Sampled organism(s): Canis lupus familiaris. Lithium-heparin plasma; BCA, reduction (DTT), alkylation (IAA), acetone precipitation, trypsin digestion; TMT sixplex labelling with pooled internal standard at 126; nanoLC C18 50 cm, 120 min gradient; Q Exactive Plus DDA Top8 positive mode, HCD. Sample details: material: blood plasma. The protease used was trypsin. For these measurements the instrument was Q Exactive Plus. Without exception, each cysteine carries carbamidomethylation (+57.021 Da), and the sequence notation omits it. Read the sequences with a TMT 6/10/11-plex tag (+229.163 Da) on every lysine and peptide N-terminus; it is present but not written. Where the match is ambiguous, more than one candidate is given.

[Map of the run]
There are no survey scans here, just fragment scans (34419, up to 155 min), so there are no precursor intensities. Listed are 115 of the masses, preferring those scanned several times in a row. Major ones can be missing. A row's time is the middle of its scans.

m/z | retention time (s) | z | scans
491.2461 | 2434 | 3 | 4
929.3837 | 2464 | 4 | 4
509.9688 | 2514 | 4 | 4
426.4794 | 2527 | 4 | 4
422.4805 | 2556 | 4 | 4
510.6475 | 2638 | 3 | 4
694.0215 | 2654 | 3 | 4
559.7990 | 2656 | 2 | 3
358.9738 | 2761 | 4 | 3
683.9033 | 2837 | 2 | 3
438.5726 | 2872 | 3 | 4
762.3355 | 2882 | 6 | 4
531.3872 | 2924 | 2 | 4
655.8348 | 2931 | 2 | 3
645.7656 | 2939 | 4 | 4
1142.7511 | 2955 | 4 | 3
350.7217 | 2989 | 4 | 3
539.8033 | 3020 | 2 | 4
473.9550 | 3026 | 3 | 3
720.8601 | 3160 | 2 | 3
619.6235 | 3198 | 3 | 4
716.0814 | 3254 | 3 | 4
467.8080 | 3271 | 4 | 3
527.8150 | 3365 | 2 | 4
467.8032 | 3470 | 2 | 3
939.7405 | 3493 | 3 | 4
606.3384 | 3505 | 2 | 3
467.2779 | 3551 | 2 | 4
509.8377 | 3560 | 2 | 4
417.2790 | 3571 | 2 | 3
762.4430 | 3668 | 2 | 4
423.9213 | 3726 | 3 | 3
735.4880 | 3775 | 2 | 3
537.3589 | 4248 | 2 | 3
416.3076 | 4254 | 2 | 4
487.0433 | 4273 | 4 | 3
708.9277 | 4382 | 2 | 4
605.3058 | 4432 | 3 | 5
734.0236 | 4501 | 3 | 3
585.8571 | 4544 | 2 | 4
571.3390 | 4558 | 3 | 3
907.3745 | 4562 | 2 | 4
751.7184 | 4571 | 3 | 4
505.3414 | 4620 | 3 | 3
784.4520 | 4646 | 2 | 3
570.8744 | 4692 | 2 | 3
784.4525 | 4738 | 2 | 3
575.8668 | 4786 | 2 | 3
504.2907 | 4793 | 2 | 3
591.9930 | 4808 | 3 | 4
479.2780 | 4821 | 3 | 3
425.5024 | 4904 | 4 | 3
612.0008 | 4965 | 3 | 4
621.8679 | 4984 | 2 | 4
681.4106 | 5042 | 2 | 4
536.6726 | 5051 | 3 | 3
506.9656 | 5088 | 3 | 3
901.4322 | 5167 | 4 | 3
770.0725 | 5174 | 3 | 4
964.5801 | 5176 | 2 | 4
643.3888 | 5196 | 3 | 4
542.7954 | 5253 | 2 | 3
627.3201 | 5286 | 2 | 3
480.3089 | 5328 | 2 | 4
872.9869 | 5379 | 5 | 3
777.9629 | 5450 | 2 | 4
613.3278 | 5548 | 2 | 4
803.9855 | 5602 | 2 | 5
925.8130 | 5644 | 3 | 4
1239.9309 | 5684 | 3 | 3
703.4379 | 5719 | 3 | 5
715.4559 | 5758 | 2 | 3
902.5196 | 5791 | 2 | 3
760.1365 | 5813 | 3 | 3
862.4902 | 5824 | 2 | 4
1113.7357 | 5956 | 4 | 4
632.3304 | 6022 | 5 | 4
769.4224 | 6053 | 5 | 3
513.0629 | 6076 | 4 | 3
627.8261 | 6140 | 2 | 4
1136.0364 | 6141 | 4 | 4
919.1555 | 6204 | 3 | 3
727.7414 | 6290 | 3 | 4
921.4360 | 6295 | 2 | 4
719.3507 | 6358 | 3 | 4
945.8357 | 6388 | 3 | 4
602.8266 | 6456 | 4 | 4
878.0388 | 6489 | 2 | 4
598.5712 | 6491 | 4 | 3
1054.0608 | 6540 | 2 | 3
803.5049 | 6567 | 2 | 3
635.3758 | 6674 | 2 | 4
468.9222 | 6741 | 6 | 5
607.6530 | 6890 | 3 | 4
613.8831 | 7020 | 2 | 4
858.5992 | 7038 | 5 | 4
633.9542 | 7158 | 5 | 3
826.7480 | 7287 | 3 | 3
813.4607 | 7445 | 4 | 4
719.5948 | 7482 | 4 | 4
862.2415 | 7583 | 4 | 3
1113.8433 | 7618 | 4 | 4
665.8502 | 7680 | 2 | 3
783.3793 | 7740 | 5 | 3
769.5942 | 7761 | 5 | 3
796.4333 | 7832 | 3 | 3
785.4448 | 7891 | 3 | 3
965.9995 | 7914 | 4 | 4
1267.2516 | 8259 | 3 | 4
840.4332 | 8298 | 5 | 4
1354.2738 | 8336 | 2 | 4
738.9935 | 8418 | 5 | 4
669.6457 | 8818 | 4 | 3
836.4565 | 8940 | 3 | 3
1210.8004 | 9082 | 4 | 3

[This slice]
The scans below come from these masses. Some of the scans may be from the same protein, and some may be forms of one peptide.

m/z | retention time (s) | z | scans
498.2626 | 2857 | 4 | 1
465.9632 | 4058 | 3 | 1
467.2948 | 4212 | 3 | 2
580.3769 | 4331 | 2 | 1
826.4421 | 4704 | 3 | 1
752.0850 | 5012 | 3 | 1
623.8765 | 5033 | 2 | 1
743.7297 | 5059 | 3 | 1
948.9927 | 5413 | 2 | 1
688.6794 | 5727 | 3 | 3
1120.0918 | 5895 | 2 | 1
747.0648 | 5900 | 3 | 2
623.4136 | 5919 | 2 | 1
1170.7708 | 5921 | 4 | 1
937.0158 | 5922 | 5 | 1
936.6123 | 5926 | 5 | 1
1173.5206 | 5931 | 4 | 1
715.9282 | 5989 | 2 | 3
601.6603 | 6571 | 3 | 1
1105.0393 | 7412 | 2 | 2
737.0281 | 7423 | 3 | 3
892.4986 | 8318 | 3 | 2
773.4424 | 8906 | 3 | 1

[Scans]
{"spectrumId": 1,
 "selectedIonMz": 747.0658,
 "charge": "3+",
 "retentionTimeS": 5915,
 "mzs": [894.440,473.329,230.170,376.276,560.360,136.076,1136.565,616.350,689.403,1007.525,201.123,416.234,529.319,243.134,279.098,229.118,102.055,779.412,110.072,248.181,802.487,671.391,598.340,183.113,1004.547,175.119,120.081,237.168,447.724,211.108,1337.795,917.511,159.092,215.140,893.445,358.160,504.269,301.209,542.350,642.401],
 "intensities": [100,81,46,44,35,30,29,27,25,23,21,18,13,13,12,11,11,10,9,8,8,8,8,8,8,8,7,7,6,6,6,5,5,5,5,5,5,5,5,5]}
Marked peaks: 376.276 y1 +K | 473.329 y2 +P | 237.168 y2(2+) | 560.360 y3 +S | 689.403 y4 +E | 802.487 y5 +L | 917.511 y6 +D | 1004.547 y7 +S | 301.209 b1 +A | 416.234 b2 +D | 529.319 b3 +L | 616.350 b4 +S | 779.412 b5 +Y | 894.440 b6 +D | 1007.525 b7 +I | 1136.565 b8 +E | 542.350 y3-H2O | 671.391 y4-H2O | 598.340 b4-H2O | 183.113 internal LS-H2O | 201.123 internal LS | 215.140 internal IE-CO | 229.118 internal DL | 243.134 internal IE | 279.098 internal YD | 358.160 internal DIE | 102.055 imm(E) | 136.076 imm(Y) | 230.170 intact tag
Candidate: ADLSYDIEVSDLESPK (99%)
Protein: Histidine-rich glycoprotein (FETUB, A0A8C0NY37)

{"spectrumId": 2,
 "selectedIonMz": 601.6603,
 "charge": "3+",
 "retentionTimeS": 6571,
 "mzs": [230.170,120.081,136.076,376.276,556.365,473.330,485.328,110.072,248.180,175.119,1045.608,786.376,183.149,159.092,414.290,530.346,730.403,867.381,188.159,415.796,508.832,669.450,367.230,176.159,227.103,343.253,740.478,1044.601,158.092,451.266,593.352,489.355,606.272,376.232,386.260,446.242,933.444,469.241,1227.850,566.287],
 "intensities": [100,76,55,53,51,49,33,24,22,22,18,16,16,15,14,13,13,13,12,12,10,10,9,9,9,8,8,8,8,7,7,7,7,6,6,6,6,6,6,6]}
Marked peaks: 175.119 y1 +R | 451.266 y3 +LY | 566.287 y4 +D | 786.376 y6 +GY | 933.444 y7 +F | 343.253 b1 +L | 414.290 b2 +A | 485.328 b3 +A | 556.365 b4 +A | 669.450 b5 +I | 158.092 y1-NH3 | 120.081 imm(F) | 136.076 imm(Y) | 230.170 intact tag
Candidate: LAAAISNFGYDLYR (99%)
Protein: Serpin family F member 1 (SERPINF1, A0A8C0PWC9)

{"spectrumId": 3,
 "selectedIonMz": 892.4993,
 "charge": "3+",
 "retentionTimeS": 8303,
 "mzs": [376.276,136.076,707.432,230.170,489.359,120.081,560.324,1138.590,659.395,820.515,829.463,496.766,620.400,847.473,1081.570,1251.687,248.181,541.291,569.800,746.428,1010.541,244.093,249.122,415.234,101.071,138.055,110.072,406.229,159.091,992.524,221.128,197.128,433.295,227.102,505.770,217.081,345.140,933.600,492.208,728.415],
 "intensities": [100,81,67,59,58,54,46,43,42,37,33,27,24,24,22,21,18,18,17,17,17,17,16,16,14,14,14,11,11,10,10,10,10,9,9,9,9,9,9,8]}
Marked peaks: 376.276 y1 +K | 489.359 y2 +L | 620.400 y3 +M | 707.432 y4 +S | 820.515 y5 +L | 933.600 y6 +L | 560.324 b4 | 659.395 b5 +V | 746.428 b6 +S | 847.473 b7 +T | 1010.541 b8 +Y | 1081.570 b9 +A | 1138.590 b10 +G | 1251.687 b11 +I | 728.415 b6-H2O | 829.463 b7-H2O | 992.524 b8-H2O | 217.081 internal TD | 221.128 internal FT-CO | 244.093 internal DQ | 249.122 internal FT | 345.140 internal TDQ | 492.208 internal FTDQ | 101.071 imm(Q) | 120.081 imm(F) | 136.076 imm(Y) | 230.170 intact tag
Candidate: STAAVSTYAGIFTDQLLSMLK (99%)
Protein: Apolipoprotein C-II (APOC2, P12278)

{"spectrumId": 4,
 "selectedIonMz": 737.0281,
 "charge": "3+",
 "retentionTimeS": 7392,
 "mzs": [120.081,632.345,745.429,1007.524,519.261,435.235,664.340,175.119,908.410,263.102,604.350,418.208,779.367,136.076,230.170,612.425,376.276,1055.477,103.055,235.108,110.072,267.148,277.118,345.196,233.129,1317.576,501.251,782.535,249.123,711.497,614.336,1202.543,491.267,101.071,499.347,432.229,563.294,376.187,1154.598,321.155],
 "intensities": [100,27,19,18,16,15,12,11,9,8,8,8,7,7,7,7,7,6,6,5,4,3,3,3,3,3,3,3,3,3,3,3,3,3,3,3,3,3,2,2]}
Marked peaks: 175.119 y1 +R | 435.235 y3 +PY | 563.294 y4 +Q | 664.340 y5 +T | 779.367 y6 +D | 908.410 y7 +E | 1055.477 y8 +F | 1202.543 y9 +F | 1317.576 y10 +D | 345.196 b1 +D | 432.229 b2 +S | 519.261 b3 +S | 632.345 b4 +I | 745.429 b5 +L | 1007.524 b7 +FD | 1154.598 b8 +F | 321.155 y2-NH3 | 418.208 y3-NH3 | 501.251 b3-H2O | 614.336 b4-H2O | 491.267 a3 | 604.350 a4 | 235.108 internal FD-CO | 249.123 internal FE-CO | 263.102 internal FD | 277.118 internal FE | 376.187 internal LFD | 101.071 imm(Q) | 120.081 imm(F) | 136.076 imm(Y) | 230.170 intact tag
Candidate: DSSILFDFFEDTQPYR (99%)
Protein: Histidine-rich glycoprotein (FETUB, A0A8C0NY37)

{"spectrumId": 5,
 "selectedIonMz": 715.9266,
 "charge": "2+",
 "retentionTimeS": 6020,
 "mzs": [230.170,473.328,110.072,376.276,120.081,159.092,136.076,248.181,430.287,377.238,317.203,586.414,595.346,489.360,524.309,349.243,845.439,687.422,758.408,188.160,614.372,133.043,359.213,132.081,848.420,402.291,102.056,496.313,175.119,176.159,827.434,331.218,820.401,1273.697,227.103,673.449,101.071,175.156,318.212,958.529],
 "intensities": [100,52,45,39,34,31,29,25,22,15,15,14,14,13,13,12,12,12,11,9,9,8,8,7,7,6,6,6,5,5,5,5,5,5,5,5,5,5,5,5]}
Marked peaks: 376.276 y1 +K | 473.328 y2 +P | 586.414 y3 +L | 673.449 y4 +S | 377.238 b1 +F | 524.309 b2 +F | 595.346 b3 +A | 758.408 b4 +Y | 845.439 b5 +S | 958.529 b6 +L | 827.434 b5-H2O | 349.243 a1 | 496.313 a2 | 120.081 imm(F) | 136.076 imm(Y) | 230.170 intact tag
Candidate: FFAYSLPK (99%)
Protein: Histidine-rich glycoprotein (FETUB, A0A8C0NY37)

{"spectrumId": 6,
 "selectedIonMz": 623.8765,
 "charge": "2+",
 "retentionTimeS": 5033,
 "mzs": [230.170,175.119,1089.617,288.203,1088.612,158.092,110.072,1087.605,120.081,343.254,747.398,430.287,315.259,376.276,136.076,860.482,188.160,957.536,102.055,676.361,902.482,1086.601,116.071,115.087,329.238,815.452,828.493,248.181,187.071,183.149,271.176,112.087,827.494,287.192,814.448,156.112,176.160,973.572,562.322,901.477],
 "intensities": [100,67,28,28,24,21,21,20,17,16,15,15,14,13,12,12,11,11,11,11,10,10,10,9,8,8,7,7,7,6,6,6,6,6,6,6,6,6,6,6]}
Marked peaks: -
Candidate: none found

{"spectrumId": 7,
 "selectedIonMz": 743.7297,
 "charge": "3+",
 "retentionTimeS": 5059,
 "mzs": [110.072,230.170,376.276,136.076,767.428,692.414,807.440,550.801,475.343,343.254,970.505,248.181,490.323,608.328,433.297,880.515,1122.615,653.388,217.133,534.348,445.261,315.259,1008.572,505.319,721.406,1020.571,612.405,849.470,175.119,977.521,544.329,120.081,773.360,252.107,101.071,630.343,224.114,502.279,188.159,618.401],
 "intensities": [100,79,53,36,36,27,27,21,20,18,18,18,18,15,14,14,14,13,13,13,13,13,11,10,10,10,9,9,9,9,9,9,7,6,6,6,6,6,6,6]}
Marked peaks: 376.276 y1 +K | 433.297 y2 +G | 534.348 y3 +T | 692.414 y5 +GT | 807.440 y6 +D | 970.505 y7 +Y | 343.254 b1 +I | 490.323 b2 +F | 653.388 b3 +Y | 767.428 b4 +N | 880.515 b5 +L | 1008.572 b6 +Q | 1122.615 b7 +N | 630.343 b8(2+) +H | 315.259 a1 | 224.114 internal NH-CO | 252.107 internal NH | 101.071 imm(Q) | 110.072 imm(H) | 120.081 imm(F) | 136.076 imm(Y) | 230.170 intact tag
Candidate: IFYNLQNHYDGTTGK (99%)
Protein: Adiponectin D (ADIPOQ, A0A0B4J198)

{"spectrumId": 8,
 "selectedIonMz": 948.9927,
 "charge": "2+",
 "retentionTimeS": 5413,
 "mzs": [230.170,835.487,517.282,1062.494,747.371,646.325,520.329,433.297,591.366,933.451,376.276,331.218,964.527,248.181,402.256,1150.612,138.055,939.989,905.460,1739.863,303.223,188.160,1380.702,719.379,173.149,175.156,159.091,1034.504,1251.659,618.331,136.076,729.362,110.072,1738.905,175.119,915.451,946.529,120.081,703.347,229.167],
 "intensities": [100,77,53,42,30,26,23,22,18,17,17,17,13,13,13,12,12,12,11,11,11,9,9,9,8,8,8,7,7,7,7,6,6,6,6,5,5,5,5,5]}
Marked peaks: 376.276 y1 +K | 433.297 y2 +G | 520.329 y3 +S | 591.366 y4 +A | 835.487 y6 +PF | 964.527 y7 +E | 1150.612 y8 +W | 1251.659 y9 +T | 1380.702 y10 +E | 331.218 b1 +T | 402.256 b2 +A | 517.282 b3 +D | 646.325 b4 +E | 747.371 b5 +T | 933.451 b6 +W | 1062.494 b7 +E | 729.362 b5-H2O | 303.223 a1 | 618.331 a4 | 719.379 a5 | 905.460 a6 | 1034.504 a7 | 939.989 precursor-H2O(2+) | 120.081 imm(F) | 159.091 imm(W) | 230.170 intact tag
Candidate: TADETWEPFASGK (99%)
Protein: Transthyretin (TTR, A0A8C0YWX6)

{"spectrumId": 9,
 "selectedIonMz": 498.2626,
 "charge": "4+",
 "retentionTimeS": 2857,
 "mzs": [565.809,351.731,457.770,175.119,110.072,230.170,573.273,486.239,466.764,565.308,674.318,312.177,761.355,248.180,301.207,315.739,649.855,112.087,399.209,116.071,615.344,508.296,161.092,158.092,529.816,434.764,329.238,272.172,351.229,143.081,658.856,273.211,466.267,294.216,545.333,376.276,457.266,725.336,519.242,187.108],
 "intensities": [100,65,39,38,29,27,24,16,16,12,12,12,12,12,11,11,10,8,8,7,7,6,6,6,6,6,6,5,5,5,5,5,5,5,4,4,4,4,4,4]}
Marked peaks: 175.119 y1 +R | 312.177 y2 +H | 399.209 y3 +S | 486.239 y4 +S | 573.273 y5 +S | 674.318 y6 +T | 761.355 y7 +S | 294.216 b1(2+) +K | 351.731 b2(2+) +D | 457.770 b4(2+) +PD | 508.296 b5(2+) +T | 565.809 b6(2+) +D | 615.344 b7(2+) +V | 658.856 b8(2+) +S | 158.092 y1-NH3 | 649.855 b8-H2O(2+) | 187.108 internal VS | 110.072 imm(H) | 112.087 imm(R-NH3) | 230.170 intact tag
Candidate: KDPDTDVSTSSSHR (99%)
Protein: Corticosteroid-binding globulin (SERPINA6, A0A8C0MW95)

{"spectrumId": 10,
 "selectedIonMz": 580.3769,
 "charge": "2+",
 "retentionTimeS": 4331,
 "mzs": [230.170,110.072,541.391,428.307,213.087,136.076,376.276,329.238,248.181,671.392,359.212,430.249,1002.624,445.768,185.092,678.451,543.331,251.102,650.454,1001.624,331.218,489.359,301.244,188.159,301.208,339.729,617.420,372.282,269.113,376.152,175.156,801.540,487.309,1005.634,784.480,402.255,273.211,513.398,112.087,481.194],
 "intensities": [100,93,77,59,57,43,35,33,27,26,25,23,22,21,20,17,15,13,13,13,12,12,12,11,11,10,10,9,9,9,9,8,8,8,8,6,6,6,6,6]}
Marked peaks: -
Candidate: unidentified

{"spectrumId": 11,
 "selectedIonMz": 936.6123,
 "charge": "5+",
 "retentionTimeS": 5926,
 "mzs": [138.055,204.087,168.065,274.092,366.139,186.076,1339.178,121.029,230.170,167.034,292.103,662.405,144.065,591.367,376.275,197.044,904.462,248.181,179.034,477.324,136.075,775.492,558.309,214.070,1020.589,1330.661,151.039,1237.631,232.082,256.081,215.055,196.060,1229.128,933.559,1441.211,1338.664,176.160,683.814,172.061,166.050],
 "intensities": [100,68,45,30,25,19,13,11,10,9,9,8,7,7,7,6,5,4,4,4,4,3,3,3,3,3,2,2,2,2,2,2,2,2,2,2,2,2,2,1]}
Marked peaks: 376.275 y1 +K | 477.324 y2 +T | 591.367 y3 +N | 662.405 y4 +A | 775.492 y5 +L | 933.559 y7 +SA | 1020.589 y8 +S | 558.309 b3 +VND | 138.055 oxonium HexNAc fragment | 144.065 oxonium HexNAc fragment | 168.065 oxonium HexNAc-2H2O | 186.076 oxonium HexNAc-H2O | 204.087 oxonium HexNAc | 274.092 oxonium NeuAc-H2O | 292.103 oxonium NeuAc | 366.139 oxonium HexHexNAc | 1237.631 Y0(2+) | 1339.178 Y1(2+) | 230.170 intact tag
Candidate: VNDFN[+2204.7724]CTTSSVSSALANTK (90%)
Protein: Histidine-rich glycoprotein (FETUB, A0A8C0NY37)

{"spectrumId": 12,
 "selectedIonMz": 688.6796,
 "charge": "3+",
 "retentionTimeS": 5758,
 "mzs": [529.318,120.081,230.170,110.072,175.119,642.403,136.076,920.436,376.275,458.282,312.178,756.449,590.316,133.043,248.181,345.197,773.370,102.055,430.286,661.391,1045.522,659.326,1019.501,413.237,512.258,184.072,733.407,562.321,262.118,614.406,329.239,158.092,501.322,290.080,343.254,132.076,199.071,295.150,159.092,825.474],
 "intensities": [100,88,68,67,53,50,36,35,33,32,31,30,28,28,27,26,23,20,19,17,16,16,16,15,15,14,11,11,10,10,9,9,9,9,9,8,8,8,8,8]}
Marked peaks: 175.119 y1 +R | 312.178 y2 +H | 512.258 y4 +AE | 659.326 y5 +F | 773.370 y6 +N | 920.436 y7 +F | 1019.501 y8 +V | 345.197 b1 +D | 458.282 b2 +I | 529.318 b3 +A | 642.403 b4 +I | 756.449 b5 +N | 1045.522 b7 +CE | 158.092 y1-NH3 | 295.150 y2-NH3 | 430.286 a2 | 501.322 a3 | 614.406 a4 | 262.118 internal FN | 290.080 internal CE | 102.055 imm(E) | 110.072 imm(H) | 120.081 imm(F) | 133.043 imm(C(cam)) | 230.170 intact tag
Candidate: DIAINCEVFNFAEHR (99%)
Protein: Histidine-rich glycoprotein (FETUB, A0A8C0NY37)

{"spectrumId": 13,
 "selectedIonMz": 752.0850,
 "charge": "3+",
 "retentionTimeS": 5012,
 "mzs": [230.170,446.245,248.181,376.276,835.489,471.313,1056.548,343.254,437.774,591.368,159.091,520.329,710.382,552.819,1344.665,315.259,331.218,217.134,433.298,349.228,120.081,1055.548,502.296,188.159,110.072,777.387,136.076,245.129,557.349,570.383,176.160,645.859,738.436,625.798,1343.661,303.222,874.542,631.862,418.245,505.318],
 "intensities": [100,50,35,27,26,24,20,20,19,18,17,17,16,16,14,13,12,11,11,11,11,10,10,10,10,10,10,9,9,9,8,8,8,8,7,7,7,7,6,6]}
Compared with scan 8, this peptide measures about 357.26 Da heavier. The peaks in common include that scan's y1, y2, y3, y4 and y6. Moved by the same mass: that scan's b3 to 874.542 (b4 here).
Marked peaks: 376.276 y1 +K | 433.298 y2 +G | 520.329 y3 +S | 591.368 y4 +A | 738.436 y5 +F | 835.489 y6 +P | 418.245 y6(2+) | 874.542 b4 | 437.774 b4(2+) | 502.296 b5(2+) +E | 552.819 b6(2+) +T | 645.859 b7(2+) +W | 710.382 b8(2+) +E | 120.081 imm(F) | 159.091 imm(W) | 230.170 intact tag
Candidate: KTADETWEPFASGK (99%)
Protein: Transthyretin (TTR, A0A8C0YWX6)

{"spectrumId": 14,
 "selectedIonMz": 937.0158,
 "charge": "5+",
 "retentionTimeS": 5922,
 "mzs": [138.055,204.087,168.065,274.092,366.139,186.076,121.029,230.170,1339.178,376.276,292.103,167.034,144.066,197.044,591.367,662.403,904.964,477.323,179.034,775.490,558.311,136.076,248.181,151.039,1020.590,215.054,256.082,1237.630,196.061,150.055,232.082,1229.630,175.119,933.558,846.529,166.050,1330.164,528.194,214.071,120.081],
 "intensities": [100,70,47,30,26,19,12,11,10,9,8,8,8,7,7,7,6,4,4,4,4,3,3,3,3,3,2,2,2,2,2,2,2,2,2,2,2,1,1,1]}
Marked peaks: 376.276 y1 +K | 477.323 y2 +T | 591.367 y3 +N | 662.403 y4 +A | 775.490 y5 +L | 846.529 y6 +A | 933.558 y7 +S | 1020.590 y8 +S | 558.311 b3 +VND | 138.055 oxonium HexNAc fragment | 144.066 oxonium HexNAc fragment | 168.065 oxonium HexNAc-2H2O | 186.076 oxonium HexNAc-H2O | 204.087 oxonium HexNAc | 274.092 oxonium NeuAc-H2O | 292.103 oxonium NeuAc | 366.139 oxonium HexHexNAc | 528.194 oxonium Hex2HexNAc | 1237.630 Y0(2+) | 1339.178 Y1(2+) | 120.081 imm(F) | 230.170 intact tag
Candidate: VNDFN[+2204.7724]CTTSSVSSALANTK picked at isotope +2 (90%)
Protein: Histidine-rich glycoprotein (FETUB, A0A8C0NY37)

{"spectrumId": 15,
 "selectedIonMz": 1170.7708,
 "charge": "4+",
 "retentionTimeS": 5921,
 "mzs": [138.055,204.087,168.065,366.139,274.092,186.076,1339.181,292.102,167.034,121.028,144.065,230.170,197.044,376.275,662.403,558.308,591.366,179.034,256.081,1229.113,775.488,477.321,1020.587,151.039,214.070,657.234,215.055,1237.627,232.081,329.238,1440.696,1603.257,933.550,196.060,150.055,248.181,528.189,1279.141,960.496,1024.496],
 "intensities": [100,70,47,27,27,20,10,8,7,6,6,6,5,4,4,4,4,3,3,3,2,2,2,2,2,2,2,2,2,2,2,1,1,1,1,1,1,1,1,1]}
Marked peaks: 376.275 y1 +K | 477.321 y2 +T | 591.366 y3 +N | 662.403 y4 +A | 775.488 y5 +L | 933.550 y7 +SA | 1020.587 y8 +S | 329.238 b1 +V | 558.308 b3 +ND | 138.055 oxonium HexNAc fragment | 144.065 oxonium HexNAc fragment | 168.065 oxonium HexNAc-2H2O | 186.076 oxonium HexNAc-H2O | 204.087 oxonium HexNAc | 274.092 oxonium NeuAc-H2O | 292.102 oxonium NeuAc | 366.139 oxonium HexHexNAc | 528.189 oxonium Hex2HexNAc | 657.234 oxonium HexHexNAcNeuAc | 1237.627 Y0(2+) | 1339.181 Y1(2+) | 230.170 intact tag
Candidate: VNDFN[+2204.7724]CTTSSVSSALANTK picked at isotope +1 (90%)
Protein: Histidine-rich glycoprotein (FETUB, A0A8C0NY37)

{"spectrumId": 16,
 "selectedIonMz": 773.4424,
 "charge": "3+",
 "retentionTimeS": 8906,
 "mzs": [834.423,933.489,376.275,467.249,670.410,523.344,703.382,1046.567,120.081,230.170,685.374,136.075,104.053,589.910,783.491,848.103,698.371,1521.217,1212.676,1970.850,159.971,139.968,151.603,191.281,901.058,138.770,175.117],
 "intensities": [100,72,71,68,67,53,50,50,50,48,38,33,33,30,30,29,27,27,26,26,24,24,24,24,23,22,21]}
Marked peaks: 376.275 y1 +K | 523.344 y2 +F | 670.410 y3 +F | 783.491 y4 +I | 703.382 b5 | 834.423 b6 +M | 933.489 b7 +V | 1046.567 b8 +I | 685.374 b5-H2O | 104.053 imm(M) | 120.081 imm(F) | 136.075 imm(Y) | 230.170 intact tag
Candidate: LDSSAMVILVNYIFFK (90%)
Protein: Corticosteroid-binding globulin (SERPINA6, A0A8C0MW95)

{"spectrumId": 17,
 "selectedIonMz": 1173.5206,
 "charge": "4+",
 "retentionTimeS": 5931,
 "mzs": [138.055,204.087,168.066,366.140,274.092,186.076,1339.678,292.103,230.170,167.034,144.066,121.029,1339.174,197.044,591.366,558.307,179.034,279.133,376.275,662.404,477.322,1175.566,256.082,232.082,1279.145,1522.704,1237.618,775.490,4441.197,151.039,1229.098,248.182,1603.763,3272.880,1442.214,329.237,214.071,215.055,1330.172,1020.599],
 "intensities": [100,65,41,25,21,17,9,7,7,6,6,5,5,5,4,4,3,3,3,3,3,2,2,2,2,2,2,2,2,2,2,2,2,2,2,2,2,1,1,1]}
Marked peaks: 376.275 y1 +K | 477.322 y2 +T | 591.366 y3 +N | 662.404 y4 +A | 775.490 y5 +L | 1020.599 y8 +SSA | 329.237 b1 +V | 558.307 b3 +ND | 138.055 oxonium HexNAc fragment | 144.066 oxonium HexNAc fragment | 168.066 oxonium HexNAc-2H2O | 186.076 oxonium HexNAc-H2O | 204.087 oxonium HexNAc | 366.140 oxonium HexHexNAc | 1237.618 Y0(2+) | 1339.174 Y1(2+) | 230.170 intact tag | 1339.678 Y1(2+)+i
Candidate: VNDFNCTTSSVSSALANTK, glycosylated (about 2216 Da of glycan, composition uncertain), taking the precursor as the M+1 isotope peak (90%)
Protein: Histidine-rich glycoprotein (FETUB, A0A8C0NY37)

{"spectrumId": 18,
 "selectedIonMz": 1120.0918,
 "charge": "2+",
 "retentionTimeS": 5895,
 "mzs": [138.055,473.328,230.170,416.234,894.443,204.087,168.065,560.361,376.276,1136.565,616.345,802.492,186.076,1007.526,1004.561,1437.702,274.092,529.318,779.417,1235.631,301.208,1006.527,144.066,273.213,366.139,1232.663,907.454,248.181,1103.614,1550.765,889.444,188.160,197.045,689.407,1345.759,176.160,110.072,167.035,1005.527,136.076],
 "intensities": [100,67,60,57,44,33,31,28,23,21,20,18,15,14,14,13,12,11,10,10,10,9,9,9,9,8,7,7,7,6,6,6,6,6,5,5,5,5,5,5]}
The same neutral mass as scan 1, in a different charge state and at about the same time. Shared peaks include scan 1's b7, b8, y1, y2, y3, y4, y5 and y7.
Marked peaks: 376.276 y1 +K | 473.328 y2 +P | 560.361 y3 +S | 689.407 y4 +E | 802.492 y5 +L | 1004.561 y7 +SD | 1103.614 y8 +V | 1232.663 y9 +E | 1345.759 y10 +I | 301.208 b1 +A | 416.234 b2 +D | 529.318 b3 +L | 616.345 b4 +S | 779.417 b5 +Y | 894.443 b6 +D | 1007.526 b7 +I | 1136.565 b8 +E | 1235.631 b9 +V | 1437.702 b11 +SD | 1550.765 b12 +L | 273.213 a1 | 136.076 imm(Y) | 230.170 intact tag
Candidate: ADLSYDIEVSDLESPK (99%)
Protein: Histidine-rich glycoprotein (FETUB, A0A8C0NY37)

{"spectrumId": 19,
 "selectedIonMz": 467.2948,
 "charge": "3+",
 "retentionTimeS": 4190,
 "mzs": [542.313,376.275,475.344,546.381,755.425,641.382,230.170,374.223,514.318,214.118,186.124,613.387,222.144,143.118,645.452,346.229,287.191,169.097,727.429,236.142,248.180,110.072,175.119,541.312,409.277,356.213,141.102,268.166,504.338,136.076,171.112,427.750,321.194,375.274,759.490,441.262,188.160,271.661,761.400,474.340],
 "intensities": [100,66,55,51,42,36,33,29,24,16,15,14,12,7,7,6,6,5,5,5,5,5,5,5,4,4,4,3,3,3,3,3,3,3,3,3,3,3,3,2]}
Marked peaks: 376.275 y1 +K | 475.344 y2 +V | 546.381 y3 +A | 645.452 y4 +V | 759.490 y5 +N | 287.191 b1 +G | 374.223 b2 +S | 542.313 b4 +PA | 641.382 b5 +V | 755.425 b6 +N | 356.213 b2-H2O | 346.229 a2 | 514.318 a4 | 613.387 a5 | 727.429 a6 | 141.102 internal PA-CO | 143.118 internal AV-CO | 169.097 internal PA | 171.112 internal AV | 186.124 internal VN-CO | 214.118 internal VN | 268.166 internal PAV | 230.170 intact tag
Candidate: GSPAVNVAVK (99%)
Protein: Transthyretin (TTR, A0A8C0YWX6)

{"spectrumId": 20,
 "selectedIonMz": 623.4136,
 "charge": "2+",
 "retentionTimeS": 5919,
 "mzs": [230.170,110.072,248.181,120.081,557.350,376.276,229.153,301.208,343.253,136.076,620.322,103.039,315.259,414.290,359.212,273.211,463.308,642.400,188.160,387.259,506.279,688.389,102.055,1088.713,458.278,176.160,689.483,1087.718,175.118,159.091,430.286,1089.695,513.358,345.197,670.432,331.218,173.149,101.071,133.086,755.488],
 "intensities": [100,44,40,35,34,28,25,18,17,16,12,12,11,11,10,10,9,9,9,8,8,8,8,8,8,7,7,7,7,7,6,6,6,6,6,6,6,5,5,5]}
Marked peaks: 376.276 y1 +K | 463.308 y2 +S | 689.483 y4 +LL | 343.253 b1 +I | 557.350 b3 +VD | 670.432 b4 +L | 315.259 a1 | 230.170 intact tag
Candidate: IVDLLSK (98%)
Protein: Corticosteroid-binding globulin (SERPINA6, A0A8C0MW95)

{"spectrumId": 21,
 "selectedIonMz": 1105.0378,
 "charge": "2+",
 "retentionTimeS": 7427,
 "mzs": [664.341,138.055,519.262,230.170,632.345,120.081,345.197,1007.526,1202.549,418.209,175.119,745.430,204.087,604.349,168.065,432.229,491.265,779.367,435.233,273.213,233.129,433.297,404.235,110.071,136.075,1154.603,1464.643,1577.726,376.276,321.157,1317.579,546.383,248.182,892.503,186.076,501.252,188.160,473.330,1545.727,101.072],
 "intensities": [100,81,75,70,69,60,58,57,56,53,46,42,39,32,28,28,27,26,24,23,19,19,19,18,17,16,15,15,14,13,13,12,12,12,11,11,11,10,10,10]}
The same neutral mass as scan 4, in a different charge state. Shared peaks include scan 4's b7, b8, y1, y3, y5, y6, y9 and y10.
Marked peaks: 175.119 y1 +R | 435.233 y3 +PY | 664.341 y5 +TQ | 779.367 y6 +D | 1202.549 y9 +FFE | 1317.579 y10 +D | 1464.643 y11 +F | 1577.726 y12 +L | 345.197 b1 +D | 432.229 b2 +S | 519.262 b3 +S | 632.345 b4 +I | 745.430 b5 +L | 892.503 b6 +F | 1007.526 b7 +D | 1154.603 b8 +F | 1545.727 b11 +FED | 321.157 y2-NH3 | 418.209 y3-NH3 | 501.252 b3-H2O | 404.235 a2 | 491.265 a3 | 604.349 a4 | 101.072 imm(Q) | 120.081 imm(F) | 136.075 imm(Y) | 230.170 intact tag
Candidate: DSSILFDFFEDTQPYR (99%)
Protein: Histidine-rich glycoprotein (FETUB, A0A8C0NY37)

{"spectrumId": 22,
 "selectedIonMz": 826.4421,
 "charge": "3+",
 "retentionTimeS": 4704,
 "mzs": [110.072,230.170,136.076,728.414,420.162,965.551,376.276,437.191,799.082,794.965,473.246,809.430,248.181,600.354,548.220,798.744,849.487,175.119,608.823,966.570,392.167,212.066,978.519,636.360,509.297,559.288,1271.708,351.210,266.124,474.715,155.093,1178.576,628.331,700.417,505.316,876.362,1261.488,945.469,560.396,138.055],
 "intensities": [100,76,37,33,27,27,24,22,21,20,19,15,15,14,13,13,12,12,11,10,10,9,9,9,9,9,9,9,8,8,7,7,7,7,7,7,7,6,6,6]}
Marked peaks: -
Candidate: unidentified

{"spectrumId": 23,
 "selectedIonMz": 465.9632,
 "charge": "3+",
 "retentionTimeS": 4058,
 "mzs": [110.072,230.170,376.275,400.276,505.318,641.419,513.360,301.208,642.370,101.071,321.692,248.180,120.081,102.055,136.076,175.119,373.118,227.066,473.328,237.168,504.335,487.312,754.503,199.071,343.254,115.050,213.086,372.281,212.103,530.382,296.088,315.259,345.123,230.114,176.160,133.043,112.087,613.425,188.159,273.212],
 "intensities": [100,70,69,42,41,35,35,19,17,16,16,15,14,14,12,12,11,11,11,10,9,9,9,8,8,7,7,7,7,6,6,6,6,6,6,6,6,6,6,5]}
Marked peaks: 376.275 y1 +K | 505.318 y2 +E | 321.692 y3(2+) +H | 301.208 b1 +A | 400.276 b2 +V | 513.360 b3 +L | 641.419 b4 +Q | 754.503 b5 +L | 487.312 y2-H2O | 273.212 a1 | 372.281 a2 | 613.425 a4 | 101.071 imm(Q) | 102.055 imm(E) | 110.072 imm(H) | 230.170 intact tag
Candidate: AVLQLHEK (99%)
Protein: Corticosteroid-binding globulin (SERPINA6, A0A8C0MW95)

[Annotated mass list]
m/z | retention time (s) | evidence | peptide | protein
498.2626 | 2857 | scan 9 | KDPDTDVSTSSSHR | SERPINA6
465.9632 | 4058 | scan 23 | AVLQLHEK | SERPINA6
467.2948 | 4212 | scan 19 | GSPAVNVAVK | TTR
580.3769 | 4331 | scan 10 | unassigned | -
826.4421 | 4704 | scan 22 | unassigned | -
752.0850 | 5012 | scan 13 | KTADETWEPFASGK | TTR
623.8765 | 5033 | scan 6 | unassigned | -
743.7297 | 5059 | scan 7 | IFYNLQNHYDGTTGK | ADIPOQ
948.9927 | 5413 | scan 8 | TADETWEPFASGK | TTR
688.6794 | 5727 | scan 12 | DIAINCEVFNFAEHR | FETUB
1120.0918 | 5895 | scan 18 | ADLSYDIEVSDLESPK | FETUB
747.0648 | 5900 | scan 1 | ADLSYDIEVSDLESPK | FETUB
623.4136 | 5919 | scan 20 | IVDLLSK | SERPINA6
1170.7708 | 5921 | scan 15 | VNDFN[+2204.7724]CTTSSVSSALANTK picked at isotope +1 | FETUB
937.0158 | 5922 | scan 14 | VNDFN[+2204.7724]CTTSSVSSALANTK picked at isotope +2 | FETUB
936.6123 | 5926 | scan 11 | VNDFN[+2204.7724]CTTSSVSSALANTK | FETUB
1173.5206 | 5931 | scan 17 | VNDFNCTTSSVSSALANTK with an N-glycan of about 2216 Da, composition not settled, taking the precursor as the M+1 isotope peak | FETUB
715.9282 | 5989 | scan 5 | FFAYSLPK | FETUB
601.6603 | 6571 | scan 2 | LAAAISNFGYDLYR | SERPINF1
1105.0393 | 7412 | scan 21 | DSSILFDFFEDTQPYR | FETUB
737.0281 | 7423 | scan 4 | DSSILFDFFEDTQPYR | FETUB
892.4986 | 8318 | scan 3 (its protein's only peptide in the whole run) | STAAVSTYAGIFTDQLLSMLK | APOC2 (rests on one peptide)
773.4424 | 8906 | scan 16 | LDSSAMVILVNYIFFK | SERPINA6

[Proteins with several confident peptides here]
- Scans 1, 4, 5, 11, 12, 14, 15, 17, 18 and 21: 5 peptides of Histidine-rich glycoprotein (FETUB, A0A8C0NY37). These scans cover residues 291-325, 391-421 and 663-670 of its 670 residues.
- Scans 8, 13 and 19: 3 peptides of Transthyretin (TTR, A0A8C0YWX6). These scans cover residues 42-51 and 55-68 of its 147 residues.
- Scans 9, 16, 20 and 23: 4 peptides of Corticosteroid-binding globulin (SERPINA6, A0A8C0MW95). These scans cover residues 23-36, 181-203 and 348-355 of its 404 residues.